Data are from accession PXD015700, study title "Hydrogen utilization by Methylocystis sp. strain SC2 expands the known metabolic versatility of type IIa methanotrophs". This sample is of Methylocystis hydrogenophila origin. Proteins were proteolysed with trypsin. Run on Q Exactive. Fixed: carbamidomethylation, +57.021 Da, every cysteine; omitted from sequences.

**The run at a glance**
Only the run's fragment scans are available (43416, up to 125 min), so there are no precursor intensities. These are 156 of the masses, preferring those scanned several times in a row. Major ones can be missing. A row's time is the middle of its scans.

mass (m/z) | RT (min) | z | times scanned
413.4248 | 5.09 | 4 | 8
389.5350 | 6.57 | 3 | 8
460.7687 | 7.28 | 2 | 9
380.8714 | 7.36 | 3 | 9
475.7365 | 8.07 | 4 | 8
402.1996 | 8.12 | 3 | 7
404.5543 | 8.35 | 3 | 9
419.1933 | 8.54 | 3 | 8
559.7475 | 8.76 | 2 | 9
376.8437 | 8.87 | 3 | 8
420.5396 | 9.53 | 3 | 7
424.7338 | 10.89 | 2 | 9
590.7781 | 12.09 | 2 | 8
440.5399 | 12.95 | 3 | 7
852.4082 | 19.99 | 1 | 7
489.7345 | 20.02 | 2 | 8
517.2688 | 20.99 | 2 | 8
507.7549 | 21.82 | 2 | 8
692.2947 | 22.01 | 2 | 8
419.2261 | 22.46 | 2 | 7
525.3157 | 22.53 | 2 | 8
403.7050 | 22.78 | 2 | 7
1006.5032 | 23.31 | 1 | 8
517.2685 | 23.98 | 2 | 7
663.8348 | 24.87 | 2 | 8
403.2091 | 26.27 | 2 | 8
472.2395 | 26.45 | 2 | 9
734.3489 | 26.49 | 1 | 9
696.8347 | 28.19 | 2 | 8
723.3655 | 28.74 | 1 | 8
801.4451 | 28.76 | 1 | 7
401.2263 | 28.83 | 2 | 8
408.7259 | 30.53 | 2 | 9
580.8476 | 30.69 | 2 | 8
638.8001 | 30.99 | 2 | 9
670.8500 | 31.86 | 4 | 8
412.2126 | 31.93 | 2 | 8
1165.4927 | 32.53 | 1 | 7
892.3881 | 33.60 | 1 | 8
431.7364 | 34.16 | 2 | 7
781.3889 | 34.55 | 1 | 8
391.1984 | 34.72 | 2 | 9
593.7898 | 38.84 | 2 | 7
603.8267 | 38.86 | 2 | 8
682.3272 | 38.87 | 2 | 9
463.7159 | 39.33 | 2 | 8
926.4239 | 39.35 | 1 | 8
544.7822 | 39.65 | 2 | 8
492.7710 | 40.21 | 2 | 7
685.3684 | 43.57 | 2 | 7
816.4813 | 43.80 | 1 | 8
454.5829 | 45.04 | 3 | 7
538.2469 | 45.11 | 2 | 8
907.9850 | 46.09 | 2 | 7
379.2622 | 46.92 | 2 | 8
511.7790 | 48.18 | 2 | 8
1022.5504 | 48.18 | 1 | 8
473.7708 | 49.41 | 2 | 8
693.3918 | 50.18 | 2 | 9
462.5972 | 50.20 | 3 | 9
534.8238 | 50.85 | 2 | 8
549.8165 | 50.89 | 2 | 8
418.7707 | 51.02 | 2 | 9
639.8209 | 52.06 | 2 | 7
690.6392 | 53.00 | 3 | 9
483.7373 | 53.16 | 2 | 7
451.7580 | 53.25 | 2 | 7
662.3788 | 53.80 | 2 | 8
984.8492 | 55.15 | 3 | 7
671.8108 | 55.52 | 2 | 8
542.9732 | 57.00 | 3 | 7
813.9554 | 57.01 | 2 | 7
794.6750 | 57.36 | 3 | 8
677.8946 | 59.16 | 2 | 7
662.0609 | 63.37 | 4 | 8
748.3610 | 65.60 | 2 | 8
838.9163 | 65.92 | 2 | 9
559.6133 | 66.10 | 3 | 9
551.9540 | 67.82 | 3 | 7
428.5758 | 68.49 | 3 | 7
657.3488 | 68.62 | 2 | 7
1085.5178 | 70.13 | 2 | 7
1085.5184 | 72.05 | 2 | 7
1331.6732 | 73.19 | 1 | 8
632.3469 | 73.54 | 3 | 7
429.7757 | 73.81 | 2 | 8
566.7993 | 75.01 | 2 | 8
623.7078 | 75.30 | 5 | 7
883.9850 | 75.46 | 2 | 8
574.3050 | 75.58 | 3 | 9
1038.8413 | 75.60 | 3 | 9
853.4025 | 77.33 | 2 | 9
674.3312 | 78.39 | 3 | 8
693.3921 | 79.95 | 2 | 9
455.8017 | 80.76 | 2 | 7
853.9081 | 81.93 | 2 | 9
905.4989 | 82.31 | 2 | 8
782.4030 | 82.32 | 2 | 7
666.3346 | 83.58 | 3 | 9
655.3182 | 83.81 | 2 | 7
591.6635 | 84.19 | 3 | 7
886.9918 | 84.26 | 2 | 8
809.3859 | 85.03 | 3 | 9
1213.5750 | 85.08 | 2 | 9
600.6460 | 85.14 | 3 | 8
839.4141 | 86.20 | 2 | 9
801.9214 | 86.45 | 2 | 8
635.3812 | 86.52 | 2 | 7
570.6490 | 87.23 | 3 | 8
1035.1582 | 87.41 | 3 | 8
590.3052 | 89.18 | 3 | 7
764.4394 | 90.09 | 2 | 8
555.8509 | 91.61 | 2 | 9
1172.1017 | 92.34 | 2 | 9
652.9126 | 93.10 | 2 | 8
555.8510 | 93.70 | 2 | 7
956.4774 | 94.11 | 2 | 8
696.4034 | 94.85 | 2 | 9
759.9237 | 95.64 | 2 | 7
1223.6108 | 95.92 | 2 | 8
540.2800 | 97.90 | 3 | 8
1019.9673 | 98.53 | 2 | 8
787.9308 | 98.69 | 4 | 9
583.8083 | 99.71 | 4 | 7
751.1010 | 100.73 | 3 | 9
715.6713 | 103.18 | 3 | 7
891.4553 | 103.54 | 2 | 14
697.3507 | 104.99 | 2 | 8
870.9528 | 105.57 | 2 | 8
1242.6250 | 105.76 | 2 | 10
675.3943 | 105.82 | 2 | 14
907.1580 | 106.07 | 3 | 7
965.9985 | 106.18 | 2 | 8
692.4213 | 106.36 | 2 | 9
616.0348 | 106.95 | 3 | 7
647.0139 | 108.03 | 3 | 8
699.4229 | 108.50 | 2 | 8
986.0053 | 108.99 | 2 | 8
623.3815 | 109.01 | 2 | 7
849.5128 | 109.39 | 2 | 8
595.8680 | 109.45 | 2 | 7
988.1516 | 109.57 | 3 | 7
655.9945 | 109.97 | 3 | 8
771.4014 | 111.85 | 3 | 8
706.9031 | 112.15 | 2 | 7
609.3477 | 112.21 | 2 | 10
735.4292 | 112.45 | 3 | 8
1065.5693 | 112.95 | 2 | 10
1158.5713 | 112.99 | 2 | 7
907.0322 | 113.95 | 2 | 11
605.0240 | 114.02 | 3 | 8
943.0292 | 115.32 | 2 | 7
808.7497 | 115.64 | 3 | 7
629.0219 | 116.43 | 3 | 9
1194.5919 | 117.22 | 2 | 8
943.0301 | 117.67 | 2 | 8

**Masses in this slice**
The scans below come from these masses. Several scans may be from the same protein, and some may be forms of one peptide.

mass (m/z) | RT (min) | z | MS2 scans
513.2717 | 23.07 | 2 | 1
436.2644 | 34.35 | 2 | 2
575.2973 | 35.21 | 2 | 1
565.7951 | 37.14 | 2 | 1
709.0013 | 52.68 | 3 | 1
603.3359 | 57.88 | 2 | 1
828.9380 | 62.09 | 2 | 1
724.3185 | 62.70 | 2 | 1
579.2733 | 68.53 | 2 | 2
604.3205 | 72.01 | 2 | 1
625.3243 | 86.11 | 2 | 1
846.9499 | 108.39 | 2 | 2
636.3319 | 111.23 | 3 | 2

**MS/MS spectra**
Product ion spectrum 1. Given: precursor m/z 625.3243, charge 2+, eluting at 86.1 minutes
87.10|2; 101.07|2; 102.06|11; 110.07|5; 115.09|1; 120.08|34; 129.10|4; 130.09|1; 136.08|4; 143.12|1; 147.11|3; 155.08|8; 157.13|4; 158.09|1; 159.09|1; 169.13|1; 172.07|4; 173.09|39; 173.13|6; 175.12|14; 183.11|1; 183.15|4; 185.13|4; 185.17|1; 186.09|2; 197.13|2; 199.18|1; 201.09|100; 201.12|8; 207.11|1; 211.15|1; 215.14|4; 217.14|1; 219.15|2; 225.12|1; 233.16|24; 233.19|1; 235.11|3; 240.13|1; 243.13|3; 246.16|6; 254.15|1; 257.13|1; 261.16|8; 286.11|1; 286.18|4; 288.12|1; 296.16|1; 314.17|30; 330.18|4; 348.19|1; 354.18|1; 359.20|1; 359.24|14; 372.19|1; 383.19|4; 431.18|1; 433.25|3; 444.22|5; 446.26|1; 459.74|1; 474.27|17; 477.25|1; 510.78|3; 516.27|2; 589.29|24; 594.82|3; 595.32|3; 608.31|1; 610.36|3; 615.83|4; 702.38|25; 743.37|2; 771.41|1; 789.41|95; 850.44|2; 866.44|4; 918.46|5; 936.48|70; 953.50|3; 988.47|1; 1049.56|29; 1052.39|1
ID: AELFSLDDIAR [near certain, 99%]
Assignments:
201.09 → b2
789.41 → y7
936.48 → y8
173.09 → a2
120.08 → imm F
314.17 → b3
1049.56 → y9
702.38 → y6
233.16 → int LF-CO
589.29 → y5
474.27 → y4
359.24 → y3
175.12 → y1
102.06 → imm E
261.16 → int LF
201.12 → int SL
246.16 → y2
173.13 → int SL-CO
918.46 → y8-H2O
330.18 → int LFS-H2O
157.13 → int IA-CO
185.13 → int IA
215.14 → int EL-CO
286.18 → a3
243.13 → int EL
235.11 → int FS
158.09 → y1-NH3
348.19 → int LFS
459.74 → y8-H2O^2
207.11 → int FS-CO
296.16 → b3-H2O
431.18 → int SLDD
225.12 → int EL-H2O
183.11 → int SL-H2O

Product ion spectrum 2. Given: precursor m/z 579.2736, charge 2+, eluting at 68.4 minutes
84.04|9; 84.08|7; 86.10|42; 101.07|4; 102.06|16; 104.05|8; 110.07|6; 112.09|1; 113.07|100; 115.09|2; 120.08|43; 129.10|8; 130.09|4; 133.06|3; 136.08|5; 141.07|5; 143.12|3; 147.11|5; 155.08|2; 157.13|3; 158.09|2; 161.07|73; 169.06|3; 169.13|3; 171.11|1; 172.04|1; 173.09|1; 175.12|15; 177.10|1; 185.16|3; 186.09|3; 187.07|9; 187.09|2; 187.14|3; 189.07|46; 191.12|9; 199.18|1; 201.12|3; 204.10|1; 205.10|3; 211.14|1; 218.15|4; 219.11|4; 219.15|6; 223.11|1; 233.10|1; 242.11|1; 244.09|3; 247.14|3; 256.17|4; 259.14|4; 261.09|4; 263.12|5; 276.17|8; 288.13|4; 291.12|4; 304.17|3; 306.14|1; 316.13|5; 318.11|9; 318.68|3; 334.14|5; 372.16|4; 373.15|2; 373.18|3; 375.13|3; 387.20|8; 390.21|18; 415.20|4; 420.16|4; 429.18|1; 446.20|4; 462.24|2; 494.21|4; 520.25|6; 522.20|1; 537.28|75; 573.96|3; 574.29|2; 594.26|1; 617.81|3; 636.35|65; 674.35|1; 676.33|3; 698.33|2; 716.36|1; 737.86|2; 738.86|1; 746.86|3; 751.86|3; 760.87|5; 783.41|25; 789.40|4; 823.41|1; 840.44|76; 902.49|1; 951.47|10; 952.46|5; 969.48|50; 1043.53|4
ID: GMEGFVFNTR [near certain, 99%]
Assignments:
840.44 → y7
537.28 → y4
161.07 → a2
636.35 → y5
969.48 → y8
189.07 → b2
120.08 → imm F
783.41 → y6
390.21 → y3
102.06 → imm E
175.12 → y1
951.47 → y8-H2O
84.04 → imm E-H2O
318.11 → b3
187.07 → int EG
276.17 → y2
104.05 → imm M
219.15 → int FV-CO
520.25 → y4-NH3
334.14 → int EGF
316.13 → int EGF-H2O
952.46 → y8-NH3
259.14 → y2-NH3
261.09 → int ME
494.21 → a5
169.06 → int EG-H2O
373.18 → y3-NH3
304.17 → int GFV
247.14 → int FV
205.10 → int GF
375.13 → b4
318.68 → y5^2
158.09 → y1-NH3
462.24 → int VFNT
233.10 → int ME-CO
112.09 → imm R-NH3
823.41 → y7-NH3
177.10 → int GF-CO
522.20 → b5

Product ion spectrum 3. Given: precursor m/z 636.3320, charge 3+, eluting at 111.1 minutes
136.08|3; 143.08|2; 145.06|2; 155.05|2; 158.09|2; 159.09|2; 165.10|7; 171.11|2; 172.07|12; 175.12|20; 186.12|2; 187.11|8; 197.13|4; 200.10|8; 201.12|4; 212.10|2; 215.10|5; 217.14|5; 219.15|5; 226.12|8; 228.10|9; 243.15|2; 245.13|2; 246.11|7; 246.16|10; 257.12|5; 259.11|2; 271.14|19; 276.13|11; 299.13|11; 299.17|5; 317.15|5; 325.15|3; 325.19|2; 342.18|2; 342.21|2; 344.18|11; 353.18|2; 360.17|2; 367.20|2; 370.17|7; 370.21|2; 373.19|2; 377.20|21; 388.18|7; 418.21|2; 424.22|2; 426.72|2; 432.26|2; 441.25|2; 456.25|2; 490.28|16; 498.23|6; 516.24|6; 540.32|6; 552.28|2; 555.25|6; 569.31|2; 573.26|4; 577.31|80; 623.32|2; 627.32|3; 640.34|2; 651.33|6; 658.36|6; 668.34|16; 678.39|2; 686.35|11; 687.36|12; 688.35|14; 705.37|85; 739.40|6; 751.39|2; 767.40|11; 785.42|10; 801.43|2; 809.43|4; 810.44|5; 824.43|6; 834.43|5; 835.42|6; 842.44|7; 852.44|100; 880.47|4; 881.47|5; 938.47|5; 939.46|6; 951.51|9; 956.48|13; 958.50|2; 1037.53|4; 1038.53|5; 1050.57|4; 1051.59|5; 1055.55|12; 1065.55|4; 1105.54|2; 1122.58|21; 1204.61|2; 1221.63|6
ID: no confident match

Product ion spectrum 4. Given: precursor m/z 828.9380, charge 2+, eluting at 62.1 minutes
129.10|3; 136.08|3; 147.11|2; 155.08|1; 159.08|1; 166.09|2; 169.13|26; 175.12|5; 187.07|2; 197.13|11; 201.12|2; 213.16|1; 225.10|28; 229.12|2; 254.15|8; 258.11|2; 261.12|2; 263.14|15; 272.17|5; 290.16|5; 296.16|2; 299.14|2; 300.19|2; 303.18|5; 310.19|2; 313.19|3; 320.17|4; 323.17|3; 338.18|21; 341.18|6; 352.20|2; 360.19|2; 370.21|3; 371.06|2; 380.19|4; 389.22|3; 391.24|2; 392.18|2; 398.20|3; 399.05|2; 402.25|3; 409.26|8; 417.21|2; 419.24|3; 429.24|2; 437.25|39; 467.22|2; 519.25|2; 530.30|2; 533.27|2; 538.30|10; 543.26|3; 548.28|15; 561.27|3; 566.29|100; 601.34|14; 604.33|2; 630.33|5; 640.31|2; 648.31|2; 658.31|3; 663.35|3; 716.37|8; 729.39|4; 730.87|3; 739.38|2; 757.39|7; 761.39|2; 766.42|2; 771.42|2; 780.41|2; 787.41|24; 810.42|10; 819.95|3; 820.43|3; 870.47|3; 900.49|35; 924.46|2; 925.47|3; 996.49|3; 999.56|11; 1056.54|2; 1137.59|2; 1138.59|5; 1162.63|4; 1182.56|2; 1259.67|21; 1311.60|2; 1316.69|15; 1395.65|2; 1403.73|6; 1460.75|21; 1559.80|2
ID: PVGSGPYVIADAQVGAR [near certain, 99%]
Assignments:
900.49 → y9
169.13 → a2
787.41 → y8
1259.67 → y12
1460.75 → y15
1316.69 → y13
263.14 → int YV
601.34 → y6
999.56 → y10
197.13 → b2
716.37 → y7
254.15 → b3
757.39 → b8
341.18 → b4
1403.73 → y14
630.33 → y12^2
303.18 → y3
175.12 → y1
729.39 → a8
1162.63 → y11
380.19 → b5-H2O
323.17 → b4-H2O
870.47 → b9
370.21 → a5
398.20 → b5
820.43 → p-NH3^2
730.87 → y15^2
313.19 → a4
402.25 → y4
136.08 → imm Y
360.19 → int PYV
771.42 → y16-H2O^2
530.30 → y5
780.41 → y16^2
187.07 → int AD
299.14 → int GSGP
640.31 → b7-H2O
258.11 → int ADA
1056.54 → b11
417.21 → int GPYV
739.38 → b8-H2O
261.12 → int PY
159.08 → int AD-CO
155.08 → int GP
213.16 → int VI

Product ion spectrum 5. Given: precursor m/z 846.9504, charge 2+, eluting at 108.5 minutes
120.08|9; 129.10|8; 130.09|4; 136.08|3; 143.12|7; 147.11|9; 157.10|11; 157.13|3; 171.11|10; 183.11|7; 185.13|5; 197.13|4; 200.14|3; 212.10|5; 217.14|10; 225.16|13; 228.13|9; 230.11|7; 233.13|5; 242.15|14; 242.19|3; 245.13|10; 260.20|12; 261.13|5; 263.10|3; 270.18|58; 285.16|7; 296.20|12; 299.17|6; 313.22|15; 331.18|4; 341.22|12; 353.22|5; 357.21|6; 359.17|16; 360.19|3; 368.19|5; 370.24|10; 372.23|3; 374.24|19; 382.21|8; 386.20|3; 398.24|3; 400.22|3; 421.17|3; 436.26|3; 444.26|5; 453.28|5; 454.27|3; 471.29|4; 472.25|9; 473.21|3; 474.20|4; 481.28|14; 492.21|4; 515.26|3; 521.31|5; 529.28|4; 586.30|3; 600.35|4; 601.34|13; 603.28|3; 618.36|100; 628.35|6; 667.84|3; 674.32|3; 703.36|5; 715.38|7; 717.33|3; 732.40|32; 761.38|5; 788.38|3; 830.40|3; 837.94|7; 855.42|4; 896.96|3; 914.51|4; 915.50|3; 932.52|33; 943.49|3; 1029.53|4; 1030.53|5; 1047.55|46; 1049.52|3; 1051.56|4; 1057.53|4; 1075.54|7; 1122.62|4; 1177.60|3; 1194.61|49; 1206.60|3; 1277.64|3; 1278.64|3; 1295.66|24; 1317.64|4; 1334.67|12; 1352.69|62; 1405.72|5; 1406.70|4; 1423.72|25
ID: VGLAGTFDSLNPFNLK [near certain, 99%]
Assignments:
618.36 → y5
1352.69 → y12
270.18 → b3
1194.61 → y10
1047.55 → y9
932.52 → y8
732.40 → y6
1423.72 → y13
1295.66 → y11
374.24 → y3
359.17 → int NPF
313.22 → a4
481.28 → b6-H2O
242.15 → int GLA
601.34 → y5-NH3
1334.67 → y12-H2O
341.22 → b4
260.20 → y2
157.10 → b2
370.24 → a5
171.11 → int GL
147.11 → y1
472.25 → int LNPF
120.08 → imm F
228.13 → int LN
129.10 → a2
1075.54 → b11
715.38 → y6-NH3
143.12 → int GL-CO
837.94 → p-H2O^2
230.11 → int AGT
299.17 → int GLAG
357.21 → y3-NH3
628.35 → b7-H2O
521.31 → y4
1405.72 → y13-H2O
185.13 → int LA
761.38 → b8
1030.53 → y9-NH3
212.10 → int NP
703.36 → y13-H2O^2
1406.70 → y13-NH3
1029.53 → y9-H2O
1057.53 → b11-H2O
130.09 → y1-NH3
914.51 → y8-H2O
157.13 → int LA-CO
943.49 → b10-H2O
667.84 → y12-H2O^2
242.19 → a3
200.14 → int LN-CO
830.40 → b9-H2O
915.50 → y8-NH3
421.17 → int GTFD
473.21 → int NPFN
1278.64 → y11-NH3
398.24 → b5
263.10 → int FD

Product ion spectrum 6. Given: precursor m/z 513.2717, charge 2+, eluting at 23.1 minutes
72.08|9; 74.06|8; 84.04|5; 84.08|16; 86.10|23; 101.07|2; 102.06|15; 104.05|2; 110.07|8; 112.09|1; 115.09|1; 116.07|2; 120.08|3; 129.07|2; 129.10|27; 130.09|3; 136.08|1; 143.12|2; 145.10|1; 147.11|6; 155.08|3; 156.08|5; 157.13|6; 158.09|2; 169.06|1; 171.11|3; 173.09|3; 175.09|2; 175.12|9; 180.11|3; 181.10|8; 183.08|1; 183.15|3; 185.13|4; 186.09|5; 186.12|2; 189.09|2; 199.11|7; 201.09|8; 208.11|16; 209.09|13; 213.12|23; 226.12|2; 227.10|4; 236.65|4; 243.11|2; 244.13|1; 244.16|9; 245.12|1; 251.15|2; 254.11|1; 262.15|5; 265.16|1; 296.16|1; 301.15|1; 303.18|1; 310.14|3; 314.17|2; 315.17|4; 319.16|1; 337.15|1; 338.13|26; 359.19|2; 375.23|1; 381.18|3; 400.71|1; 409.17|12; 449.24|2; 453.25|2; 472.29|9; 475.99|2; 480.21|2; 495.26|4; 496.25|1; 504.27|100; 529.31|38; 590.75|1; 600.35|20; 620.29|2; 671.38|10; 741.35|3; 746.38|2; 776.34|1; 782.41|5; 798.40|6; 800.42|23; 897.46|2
ID: QPEAAGPISR [near certain, 99%]
Assignments:
504.27 → p-H2O^2
529.31 → y5
338.13 → b3-NH3
800.42 → y8
86.10 → imm L/I
600.35 → y6
208.11 → b2-H2O
102.06 → imm E
209.09 → b2-NH3
409.17 → b4-NH3
671.38 → y7
175.12 → y1
472.29 → y4
201.09 → int EA
199.11 → int PE-CO
262.15 → y2
782.41 → y8-H2O
84.04 → imm E-H2O
227.10 → int PE
173.09 → int EA-CO
155.08 → int GP
449.24 → y9^2
480.21 → b5-NH3
158.09 → y1-NH3
746.38 → b8-H2O
897.46 → y9
226.12 → b2
129.07 → int AG
101.07 → a1
112.09 → imm R-NH3
337.15 → b3-H2O
245.12 → y2-NH3
400.71 → y8^2
183.08 → int EA-H2O
265.16 → y5^2
375.23 → y3

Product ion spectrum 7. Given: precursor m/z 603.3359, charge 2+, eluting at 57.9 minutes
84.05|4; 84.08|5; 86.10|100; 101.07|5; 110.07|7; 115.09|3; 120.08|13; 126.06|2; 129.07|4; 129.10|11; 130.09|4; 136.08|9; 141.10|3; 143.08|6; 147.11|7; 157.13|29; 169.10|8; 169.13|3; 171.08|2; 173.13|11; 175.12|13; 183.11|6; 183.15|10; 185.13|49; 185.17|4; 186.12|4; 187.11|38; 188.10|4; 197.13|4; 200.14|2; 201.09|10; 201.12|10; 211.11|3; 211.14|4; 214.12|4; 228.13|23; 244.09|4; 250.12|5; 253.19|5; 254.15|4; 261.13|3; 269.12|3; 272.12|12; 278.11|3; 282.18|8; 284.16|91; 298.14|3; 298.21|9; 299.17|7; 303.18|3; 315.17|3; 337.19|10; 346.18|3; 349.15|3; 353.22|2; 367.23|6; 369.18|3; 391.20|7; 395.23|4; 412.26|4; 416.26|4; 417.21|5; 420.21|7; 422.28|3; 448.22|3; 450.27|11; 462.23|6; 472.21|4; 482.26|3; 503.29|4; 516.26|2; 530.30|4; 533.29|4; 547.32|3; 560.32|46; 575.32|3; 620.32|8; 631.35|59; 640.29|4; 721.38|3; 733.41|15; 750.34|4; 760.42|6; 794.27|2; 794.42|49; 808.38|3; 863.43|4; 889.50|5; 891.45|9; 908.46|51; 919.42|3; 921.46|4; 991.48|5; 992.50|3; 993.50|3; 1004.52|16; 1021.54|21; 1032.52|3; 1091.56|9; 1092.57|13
ID: LALNYAGSLQR [near certain, 99%]
Assignments:
86.10 → imm L/I
631.35 → y6
908.46 → y8
794.42 → y7
185.13 → b2
560.32 → y5
157.13 → a2
228.13 → int LN
1021.54 → y9
1004.52 → y9-NH3
175.12 → y1
1092.57 → y10
173.13 → int SL-CO
201.12 → int SL
136.08 → imm Y
298.21 → b3
299.17 → int ALN
391.20 → int LNY
462.23 → int ALNY
183.11 → int SL-H2O
101.07 → imm Q
250.12 → int NY-CO
395.23 → b4-NH3
84.05 → imm Q-NH3
416.26 → y3
412.26 → b4
129.07 → int AG
503.29 → y4
278.11 → int NY
547.32 → a5
349.15 → int NYA
303.18 → y2
575.32 → b5
200.14 → int LN-CO

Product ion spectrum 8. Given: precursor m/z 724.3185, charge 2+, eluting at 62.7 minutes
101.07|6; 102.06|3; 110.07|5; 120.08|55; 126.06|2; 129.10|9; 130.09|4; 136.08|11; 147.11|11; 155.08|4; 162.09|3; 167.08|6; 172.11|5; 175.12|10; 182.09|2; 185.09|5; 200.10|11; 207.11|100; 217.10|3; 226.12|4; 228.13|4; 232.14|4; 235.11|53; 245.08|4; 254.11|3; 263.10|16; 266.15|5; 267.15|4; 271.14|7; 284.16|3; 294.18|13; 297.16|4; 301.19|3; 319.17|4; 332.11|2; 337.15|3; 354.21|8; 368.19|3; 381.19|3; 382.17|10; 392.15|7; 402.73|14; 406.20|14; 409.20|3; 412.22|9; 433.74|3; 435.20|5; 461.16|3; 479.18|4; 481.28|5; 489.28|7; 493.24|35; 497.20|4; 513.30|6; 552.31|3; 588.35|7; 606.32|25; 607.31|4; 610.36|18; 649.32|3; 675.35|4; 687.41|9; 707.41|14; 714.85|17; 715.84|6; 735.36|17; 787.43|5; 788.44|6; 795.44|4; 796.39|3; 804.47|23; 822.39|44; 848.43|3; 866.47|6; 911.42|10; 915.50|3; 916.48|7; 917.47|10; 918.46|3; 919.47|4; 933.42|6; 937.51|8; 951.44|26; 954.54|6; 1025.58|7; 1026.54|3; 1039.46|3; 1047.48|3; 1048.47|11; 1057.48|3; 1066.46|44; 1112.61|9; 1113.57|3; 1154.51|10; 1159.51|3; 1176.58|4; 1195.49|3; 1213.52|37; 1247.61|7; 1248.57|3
ID: SFFDESELSSSGR [near certain, 99%]
Assignments:
207.11 → a2
120.08 → imm F
235.11 → b2
1066.46 → y10
822.39 → y8
493.24 → y5
951.44 → y9
606.32 → y6
735.36 → y7
263.10 → int FD
406.20 → y4
382.17 → b3
175.12 → y1
392.15 → int FDE
933.42 → y9-H2O
319.17 → y3
245.08 → int DE
232.14 → y2
497.20 → b4
217.10 → b2-H2O
102.06 → imm E
332.11 → int DES

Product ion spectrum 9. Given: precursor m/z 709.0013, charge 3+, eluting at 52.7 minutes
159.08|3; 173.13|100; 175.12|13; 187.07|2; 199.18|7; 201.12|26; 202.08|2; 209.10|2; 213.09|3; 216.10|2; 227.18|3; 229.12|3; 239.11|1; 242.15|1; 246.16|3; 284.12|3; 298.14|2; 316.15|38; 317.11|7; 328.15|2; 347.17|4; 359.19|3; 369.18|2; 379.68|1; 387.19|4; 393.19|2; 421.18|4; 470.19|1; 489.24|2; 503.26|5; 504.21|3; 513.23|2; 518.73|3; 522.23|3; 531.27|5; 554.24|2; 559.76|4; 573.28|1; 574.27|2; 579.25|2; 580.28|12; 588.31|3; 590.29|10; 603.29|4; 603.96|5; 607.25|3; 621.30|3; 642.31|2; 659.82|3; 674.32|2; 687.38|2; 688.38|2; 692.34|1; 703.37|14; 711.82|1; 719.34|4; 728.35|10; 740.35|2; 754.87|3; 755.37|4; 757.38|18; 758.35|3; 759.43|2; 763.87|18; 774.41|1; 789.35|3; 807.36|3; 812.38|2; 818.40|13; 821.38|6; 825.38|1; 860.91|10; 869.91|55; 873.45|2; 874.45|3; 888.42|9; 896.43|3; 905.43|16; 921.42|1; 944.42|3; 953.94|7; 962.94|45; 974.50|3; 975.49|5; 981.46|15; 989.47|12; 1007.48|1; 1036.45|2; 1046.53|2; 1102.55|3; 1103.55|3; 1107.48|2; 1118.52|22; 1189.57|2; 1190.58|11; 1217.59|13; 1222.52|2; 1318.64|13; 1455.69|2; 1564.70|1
ID: SIDAPDAHTVHYDLSGVGDR [near certain, 99%]
Assignments:
173.13 → a2
869.91 → y16^2
962.94 → y18^2
316.15 → b3
201.12 → b2
1118.52 → y10
763.87 → y14^2
905.43 → y17^2
981.46 → y9
703.37 → y7
1217.59 → y11
1318.64 → y12
818.40 → y8
175.12 → y1
989.47 → b10-H2O
590.29 → y6
728.35 → y13^2
860.91 → y16-H2O^2
953.94 → y18-H2O^2
821.38 → y15^2
503.26 → y5
603.96 → y17^3
387.19 → b4
559.76 → y10^2
421.18 → int PDAH
347.17 → y3
719.34 → y13-H2O^2
755.37 → y14-H2O^2 13C
213.09 → int PD
229.12 → int ID
754.87 → y14-H2O^2
659.82 → y12^2
621.30 → int PDAHTV
789.35 → b8-H2O
159.08 → int DA-CO
284.12 → int DAP
522.23 → int PDAHT
807.36 → b8
359.19 → a4
896.43 → y17-H2O^2
1455.69 → y13
298.14 → b3-H2O
812.38 → y15-H2O^2
187.07 → int DA
369.18 → b4-H2O
209.10 → int AH
1007.48 → b10
711.82 → b13^2
239.11 → int HT

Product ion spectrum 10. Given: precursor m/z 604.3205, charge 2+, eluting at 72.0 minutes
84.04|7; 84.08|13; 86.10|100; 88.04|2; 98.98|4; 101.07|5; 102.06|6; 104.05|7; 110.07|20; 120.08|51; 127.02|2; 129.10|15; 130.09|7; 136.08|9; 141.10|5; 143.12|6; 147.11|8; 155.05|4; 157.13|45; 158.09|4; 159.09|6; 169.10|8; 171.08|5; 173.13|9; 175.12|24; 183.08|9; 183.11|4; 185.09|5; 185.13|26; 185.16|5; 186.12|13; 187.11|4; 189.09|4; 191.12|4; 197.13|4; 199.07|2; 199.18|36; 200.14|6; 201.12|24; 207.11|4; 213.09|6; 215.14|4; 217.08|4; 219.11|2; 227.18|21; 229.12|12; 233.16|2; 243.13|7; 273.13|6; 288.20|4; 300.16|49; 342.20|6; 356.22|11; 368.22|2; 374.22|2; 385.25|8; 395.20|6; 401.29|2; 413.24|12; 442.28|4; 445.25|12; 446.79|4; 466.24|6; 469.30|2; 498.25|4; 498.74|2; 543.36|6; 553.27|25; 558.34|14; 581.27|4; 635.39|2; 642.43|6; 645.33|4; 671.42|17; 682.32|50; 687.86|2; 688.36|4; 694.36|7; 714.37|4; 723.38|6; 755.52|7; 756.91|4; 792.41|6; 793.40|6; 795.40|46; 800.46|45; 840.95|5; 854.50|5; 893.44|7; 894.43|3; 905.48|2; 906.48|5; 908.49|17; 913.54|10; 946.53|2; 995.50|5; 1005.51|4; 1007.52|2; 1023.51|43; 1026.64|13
ID: ALDLLESAGYR [near certain, 99%]
Assignments:
86.10 → imm L/I
682.32 → y6
300.16 → b3
795.40 → y7
157.13 → a2
1023.51 → y9
199.18 → int LL-CO
185.13 → b2
553.27 → y5
175.12 → y1
201.12 → int LD-CO
227.18 → int LL
908.49 → y8
413.24 → b4
229.12 → int LD
356.22 → int LLE
136.08 → imm Y
385.25 → a4
84.04 → imm E-H2O
243.13 → int LE
466.24 → y4
395.20 → y3
102.06 → imm E
342.20 → int LDL
215.14 → int LE-CO
189.09 → int ES-CO
158.09 → y1-NH3
217.08 → int ES
199.07 → int ES-H2O
88.04 → imm D

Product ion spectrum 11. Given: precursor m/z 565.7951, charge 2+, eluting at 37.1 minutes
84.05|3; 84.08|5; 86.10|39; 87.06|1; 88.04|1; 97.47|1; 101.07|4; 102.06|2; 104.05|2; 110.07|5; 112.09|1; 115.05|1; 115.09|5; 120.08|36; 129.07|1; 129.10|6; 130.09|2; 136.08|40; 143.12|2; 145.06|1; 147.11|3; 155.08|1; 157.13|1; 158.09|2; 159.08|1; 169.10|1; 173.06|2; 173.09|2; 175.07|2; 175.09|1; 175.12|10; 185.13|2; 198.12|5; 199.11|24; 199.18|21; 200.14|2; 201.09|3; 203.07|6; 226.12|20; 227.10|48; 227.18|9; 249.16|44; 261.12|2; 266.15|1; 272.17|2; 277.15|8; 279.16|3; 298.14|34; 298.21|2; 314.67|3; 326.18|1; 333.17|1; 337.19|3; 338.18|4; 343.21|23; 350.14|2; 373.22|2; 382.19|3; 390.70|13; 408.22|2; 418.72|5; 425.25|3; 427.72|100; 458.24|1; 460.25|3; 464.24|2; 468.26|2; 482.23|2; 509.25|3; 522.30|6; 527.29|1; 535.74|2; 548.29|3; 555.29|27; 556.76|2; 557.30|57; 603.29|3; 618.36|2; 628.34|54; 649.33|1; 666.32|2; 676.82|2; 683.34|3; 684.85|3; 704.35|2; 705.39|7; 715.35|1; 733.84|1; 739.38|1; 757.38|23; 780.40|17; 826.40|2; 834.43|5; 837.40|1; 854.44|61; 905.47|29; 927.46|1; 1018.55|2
ID: LYPEAPSPTR [near certain, 99%]
Assignments:
427.72 → y8^2
854.44 → y8
557.30 → y5
628.34 → y6
227.10 → int PE
249.16 → a2
136.08 → imm Y
86.10 → imm L/I
298.14 → int PEA
199.11 → int PT
757.38 → y7
175.12 → y1
277.15 → b2
418.72 → y8-H2O^2
509.25 → y9^2
84.05 → imm E-H2O
460.25 → y4
279.16 → y5^2
314.67 → y6^2
201.09 → int EA
373.22 → y3
482.23 → int PEAPS
102.06 → imm E
261.12 → int YP
173.09 → int EA-CO
158.09 → y1-NH3
739.38 → y7-H2O
169.10 → int AP
112.09 → imm R-NH3

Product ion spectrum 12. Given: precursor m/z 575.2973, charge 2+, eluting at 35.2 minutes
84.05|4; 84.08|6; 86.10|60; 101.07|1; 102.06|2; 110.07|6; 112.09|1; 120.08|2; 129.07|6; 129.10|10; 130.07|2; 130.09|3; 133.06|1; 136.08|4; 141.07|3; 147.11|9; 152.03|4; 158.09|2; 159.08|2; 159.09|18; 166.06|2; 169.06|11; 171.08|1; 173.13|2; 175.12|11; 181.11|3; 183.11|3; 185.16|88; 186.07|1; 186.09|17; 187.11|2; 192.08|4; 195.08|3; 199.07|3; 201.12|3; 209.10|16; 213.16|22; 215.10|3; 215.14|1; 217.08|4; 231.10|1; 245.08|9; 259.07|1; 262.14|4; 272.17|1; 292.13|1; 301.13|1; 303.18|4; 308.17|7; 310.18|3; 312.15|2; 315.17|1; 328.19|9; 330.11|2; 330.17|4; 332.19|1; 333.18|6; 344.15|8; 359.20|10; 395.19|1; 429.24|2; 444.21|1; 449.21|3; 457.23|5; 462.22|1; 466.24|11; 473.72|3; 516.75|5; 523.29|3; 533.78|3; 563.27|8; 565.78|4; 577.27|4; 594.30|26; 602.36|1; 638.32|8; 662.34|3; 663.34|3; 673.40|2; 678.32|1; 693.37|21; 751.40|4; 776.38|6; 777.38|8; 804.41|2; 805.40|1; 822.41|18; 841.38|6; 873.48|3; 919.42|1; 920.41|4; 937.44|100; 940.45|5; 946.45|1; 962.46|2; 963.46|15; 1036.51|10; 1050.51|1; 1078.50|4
ID: LVDEVQYQR [near certain, 99%]
Assignments:
937.44 → y7
185.16 → a2
86.10 → imm L/I
594.30 → y4
213.16 → b2
693.37 → y5
822.41 → y6
175.12 → y1
466.24 → y3
1036.51 → y8
328.19 → b3
245.08 → int DE
344.15 → int VDE
457.23 → b4
303.18 → y2
136.08 → imm Y
920.41 → y7-NH3
84.05 → imm E-H2O
577.27 → y4-NH3
217.08 → int DE-CO
215.10 → int VD
310.18 → b3-H2O
449.21 → y3-NH3
158.09 → y1-NH3
804.41 → y6-H2O
102.06 → imm E
429.24 → a4
187.11 → int VD-CO
101.07 → imm Q
292.13 → int QY
919.42 → y7-H2O
112.09 → imm R-NH3

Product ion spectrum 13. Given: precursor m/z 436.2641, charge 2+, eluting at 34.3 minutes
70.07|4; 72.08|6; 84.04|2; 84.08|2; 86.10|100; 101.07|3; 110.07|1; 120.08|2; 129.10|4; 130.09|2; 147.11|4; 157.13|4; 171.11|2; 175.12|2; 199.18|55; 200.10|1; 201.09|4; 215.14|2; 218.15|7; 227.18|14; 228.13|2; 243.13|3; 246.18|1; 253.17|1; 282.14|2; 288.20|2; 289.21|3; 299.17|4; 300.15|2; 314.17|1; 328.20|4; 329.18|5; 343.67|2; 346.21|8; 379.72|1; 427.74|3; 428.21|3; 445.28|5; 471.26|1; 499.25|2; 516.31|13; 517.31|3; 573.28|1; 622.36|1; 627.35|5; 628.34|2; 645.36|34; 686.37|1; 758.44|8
ID: LLEAVQAK [near certain, 99%]
Assignments:
86.10 → imm L/I
199.18 → a2
645.36 → y6
227.18 → b2
516.31 → y5
346.21 → y3
758.44 → y7
218.15 → y2
72.08 → imm V
627.35 → y6-H2O
329.18 → y3-NH3
445.28 → y4
147.11 → y1
129.10 → y1-H2O
299.17 → int AVQ
201.09 → int EA
328.20 → y3-H2O
243.13 → int LE
428.21 → int EAVQ
101.07 → imm Q
215.14 → int LE-CO
84.04 → imm E-H2O
300.15 → int EAV
228.13 → int VQ
84.08 → imm K-NH3
282.14 → int EAV-H2O
130.09 → y1-NH3
171.11 → int AV
379.72 → y7^2
200.10 → int QA
314.17 → int LEA

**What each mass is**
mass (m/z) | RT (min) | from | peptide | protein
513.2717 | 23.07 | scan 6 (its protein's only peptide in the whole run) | QPEAAGPISR | ATP synthase subunit c (A0A9W6LU40) (rests on one peptide)
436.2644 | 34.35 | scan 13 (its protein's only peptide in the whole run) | LLEAVQAK | TIGR04222 domain-containing membrane protein (A0ABX6EKG5) (rests on one peptide)
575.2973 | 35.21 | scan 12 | LVDEVQYQR | ABC transporter substrate-binding protein (A0ABX6ER32)
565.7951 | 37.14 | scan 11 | LYPEAPSPTR | dgt
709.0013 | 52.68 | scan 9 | SIDAPDAHTVHYDLSGVGDR | ABC transporter substrate-binding protein (A0ABX6ER32)
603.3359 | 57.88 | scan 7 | LALNYAGSLQR | ABC transporter substrate-binding protein (A0ABX6ER32)
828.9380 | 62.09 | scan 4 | PVGSGPYVIADAQVGAR | ABC transporter substrate-binding protein (A0ABX6ER32)
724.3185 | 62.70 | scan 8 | SFFDESELSSSGR | ABC transporter substrate-binding protein (A0ABX6ER32)
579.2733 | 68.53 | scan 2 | GMEGFVFNTR | ABC transporter substrate-binding protein (A0ABX6ER32)
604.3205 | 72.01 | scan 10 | ALDLLESAGYR | ABC transporter substrate-binding protein (A0ABX6ER32)
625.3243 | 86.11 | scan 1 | AELFSLDDIAR | dgt
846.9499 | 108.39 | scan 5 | VGLAGTFDSLNPFNLK | ABC transporter substrate-binding protein (A0ABX6ER32)
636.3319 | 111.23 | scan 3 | unassigned | -

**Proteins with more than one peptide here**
- Scans 1 and 11: 2 peptides of Deoxyguanosinetriphosphate triphosphohydrolase-like protein (dgt, A0ABX6EM96, Methylocystis rosea). These scans cover residues 21-30 and 265-275 of its 435 residues.
- Scans 2, 4, 5, 7, 8, 9, 10 and 12: 8 peptides of ABC transporter substrate-binding protein (F7D13_10320, A0ABX6ER32, Methylocystis rosea). These scans cover residues 68-83, 172-191, 221-237, 320-329, 365-377, 421-431, 458-468 and 477-485 of its 609 residues.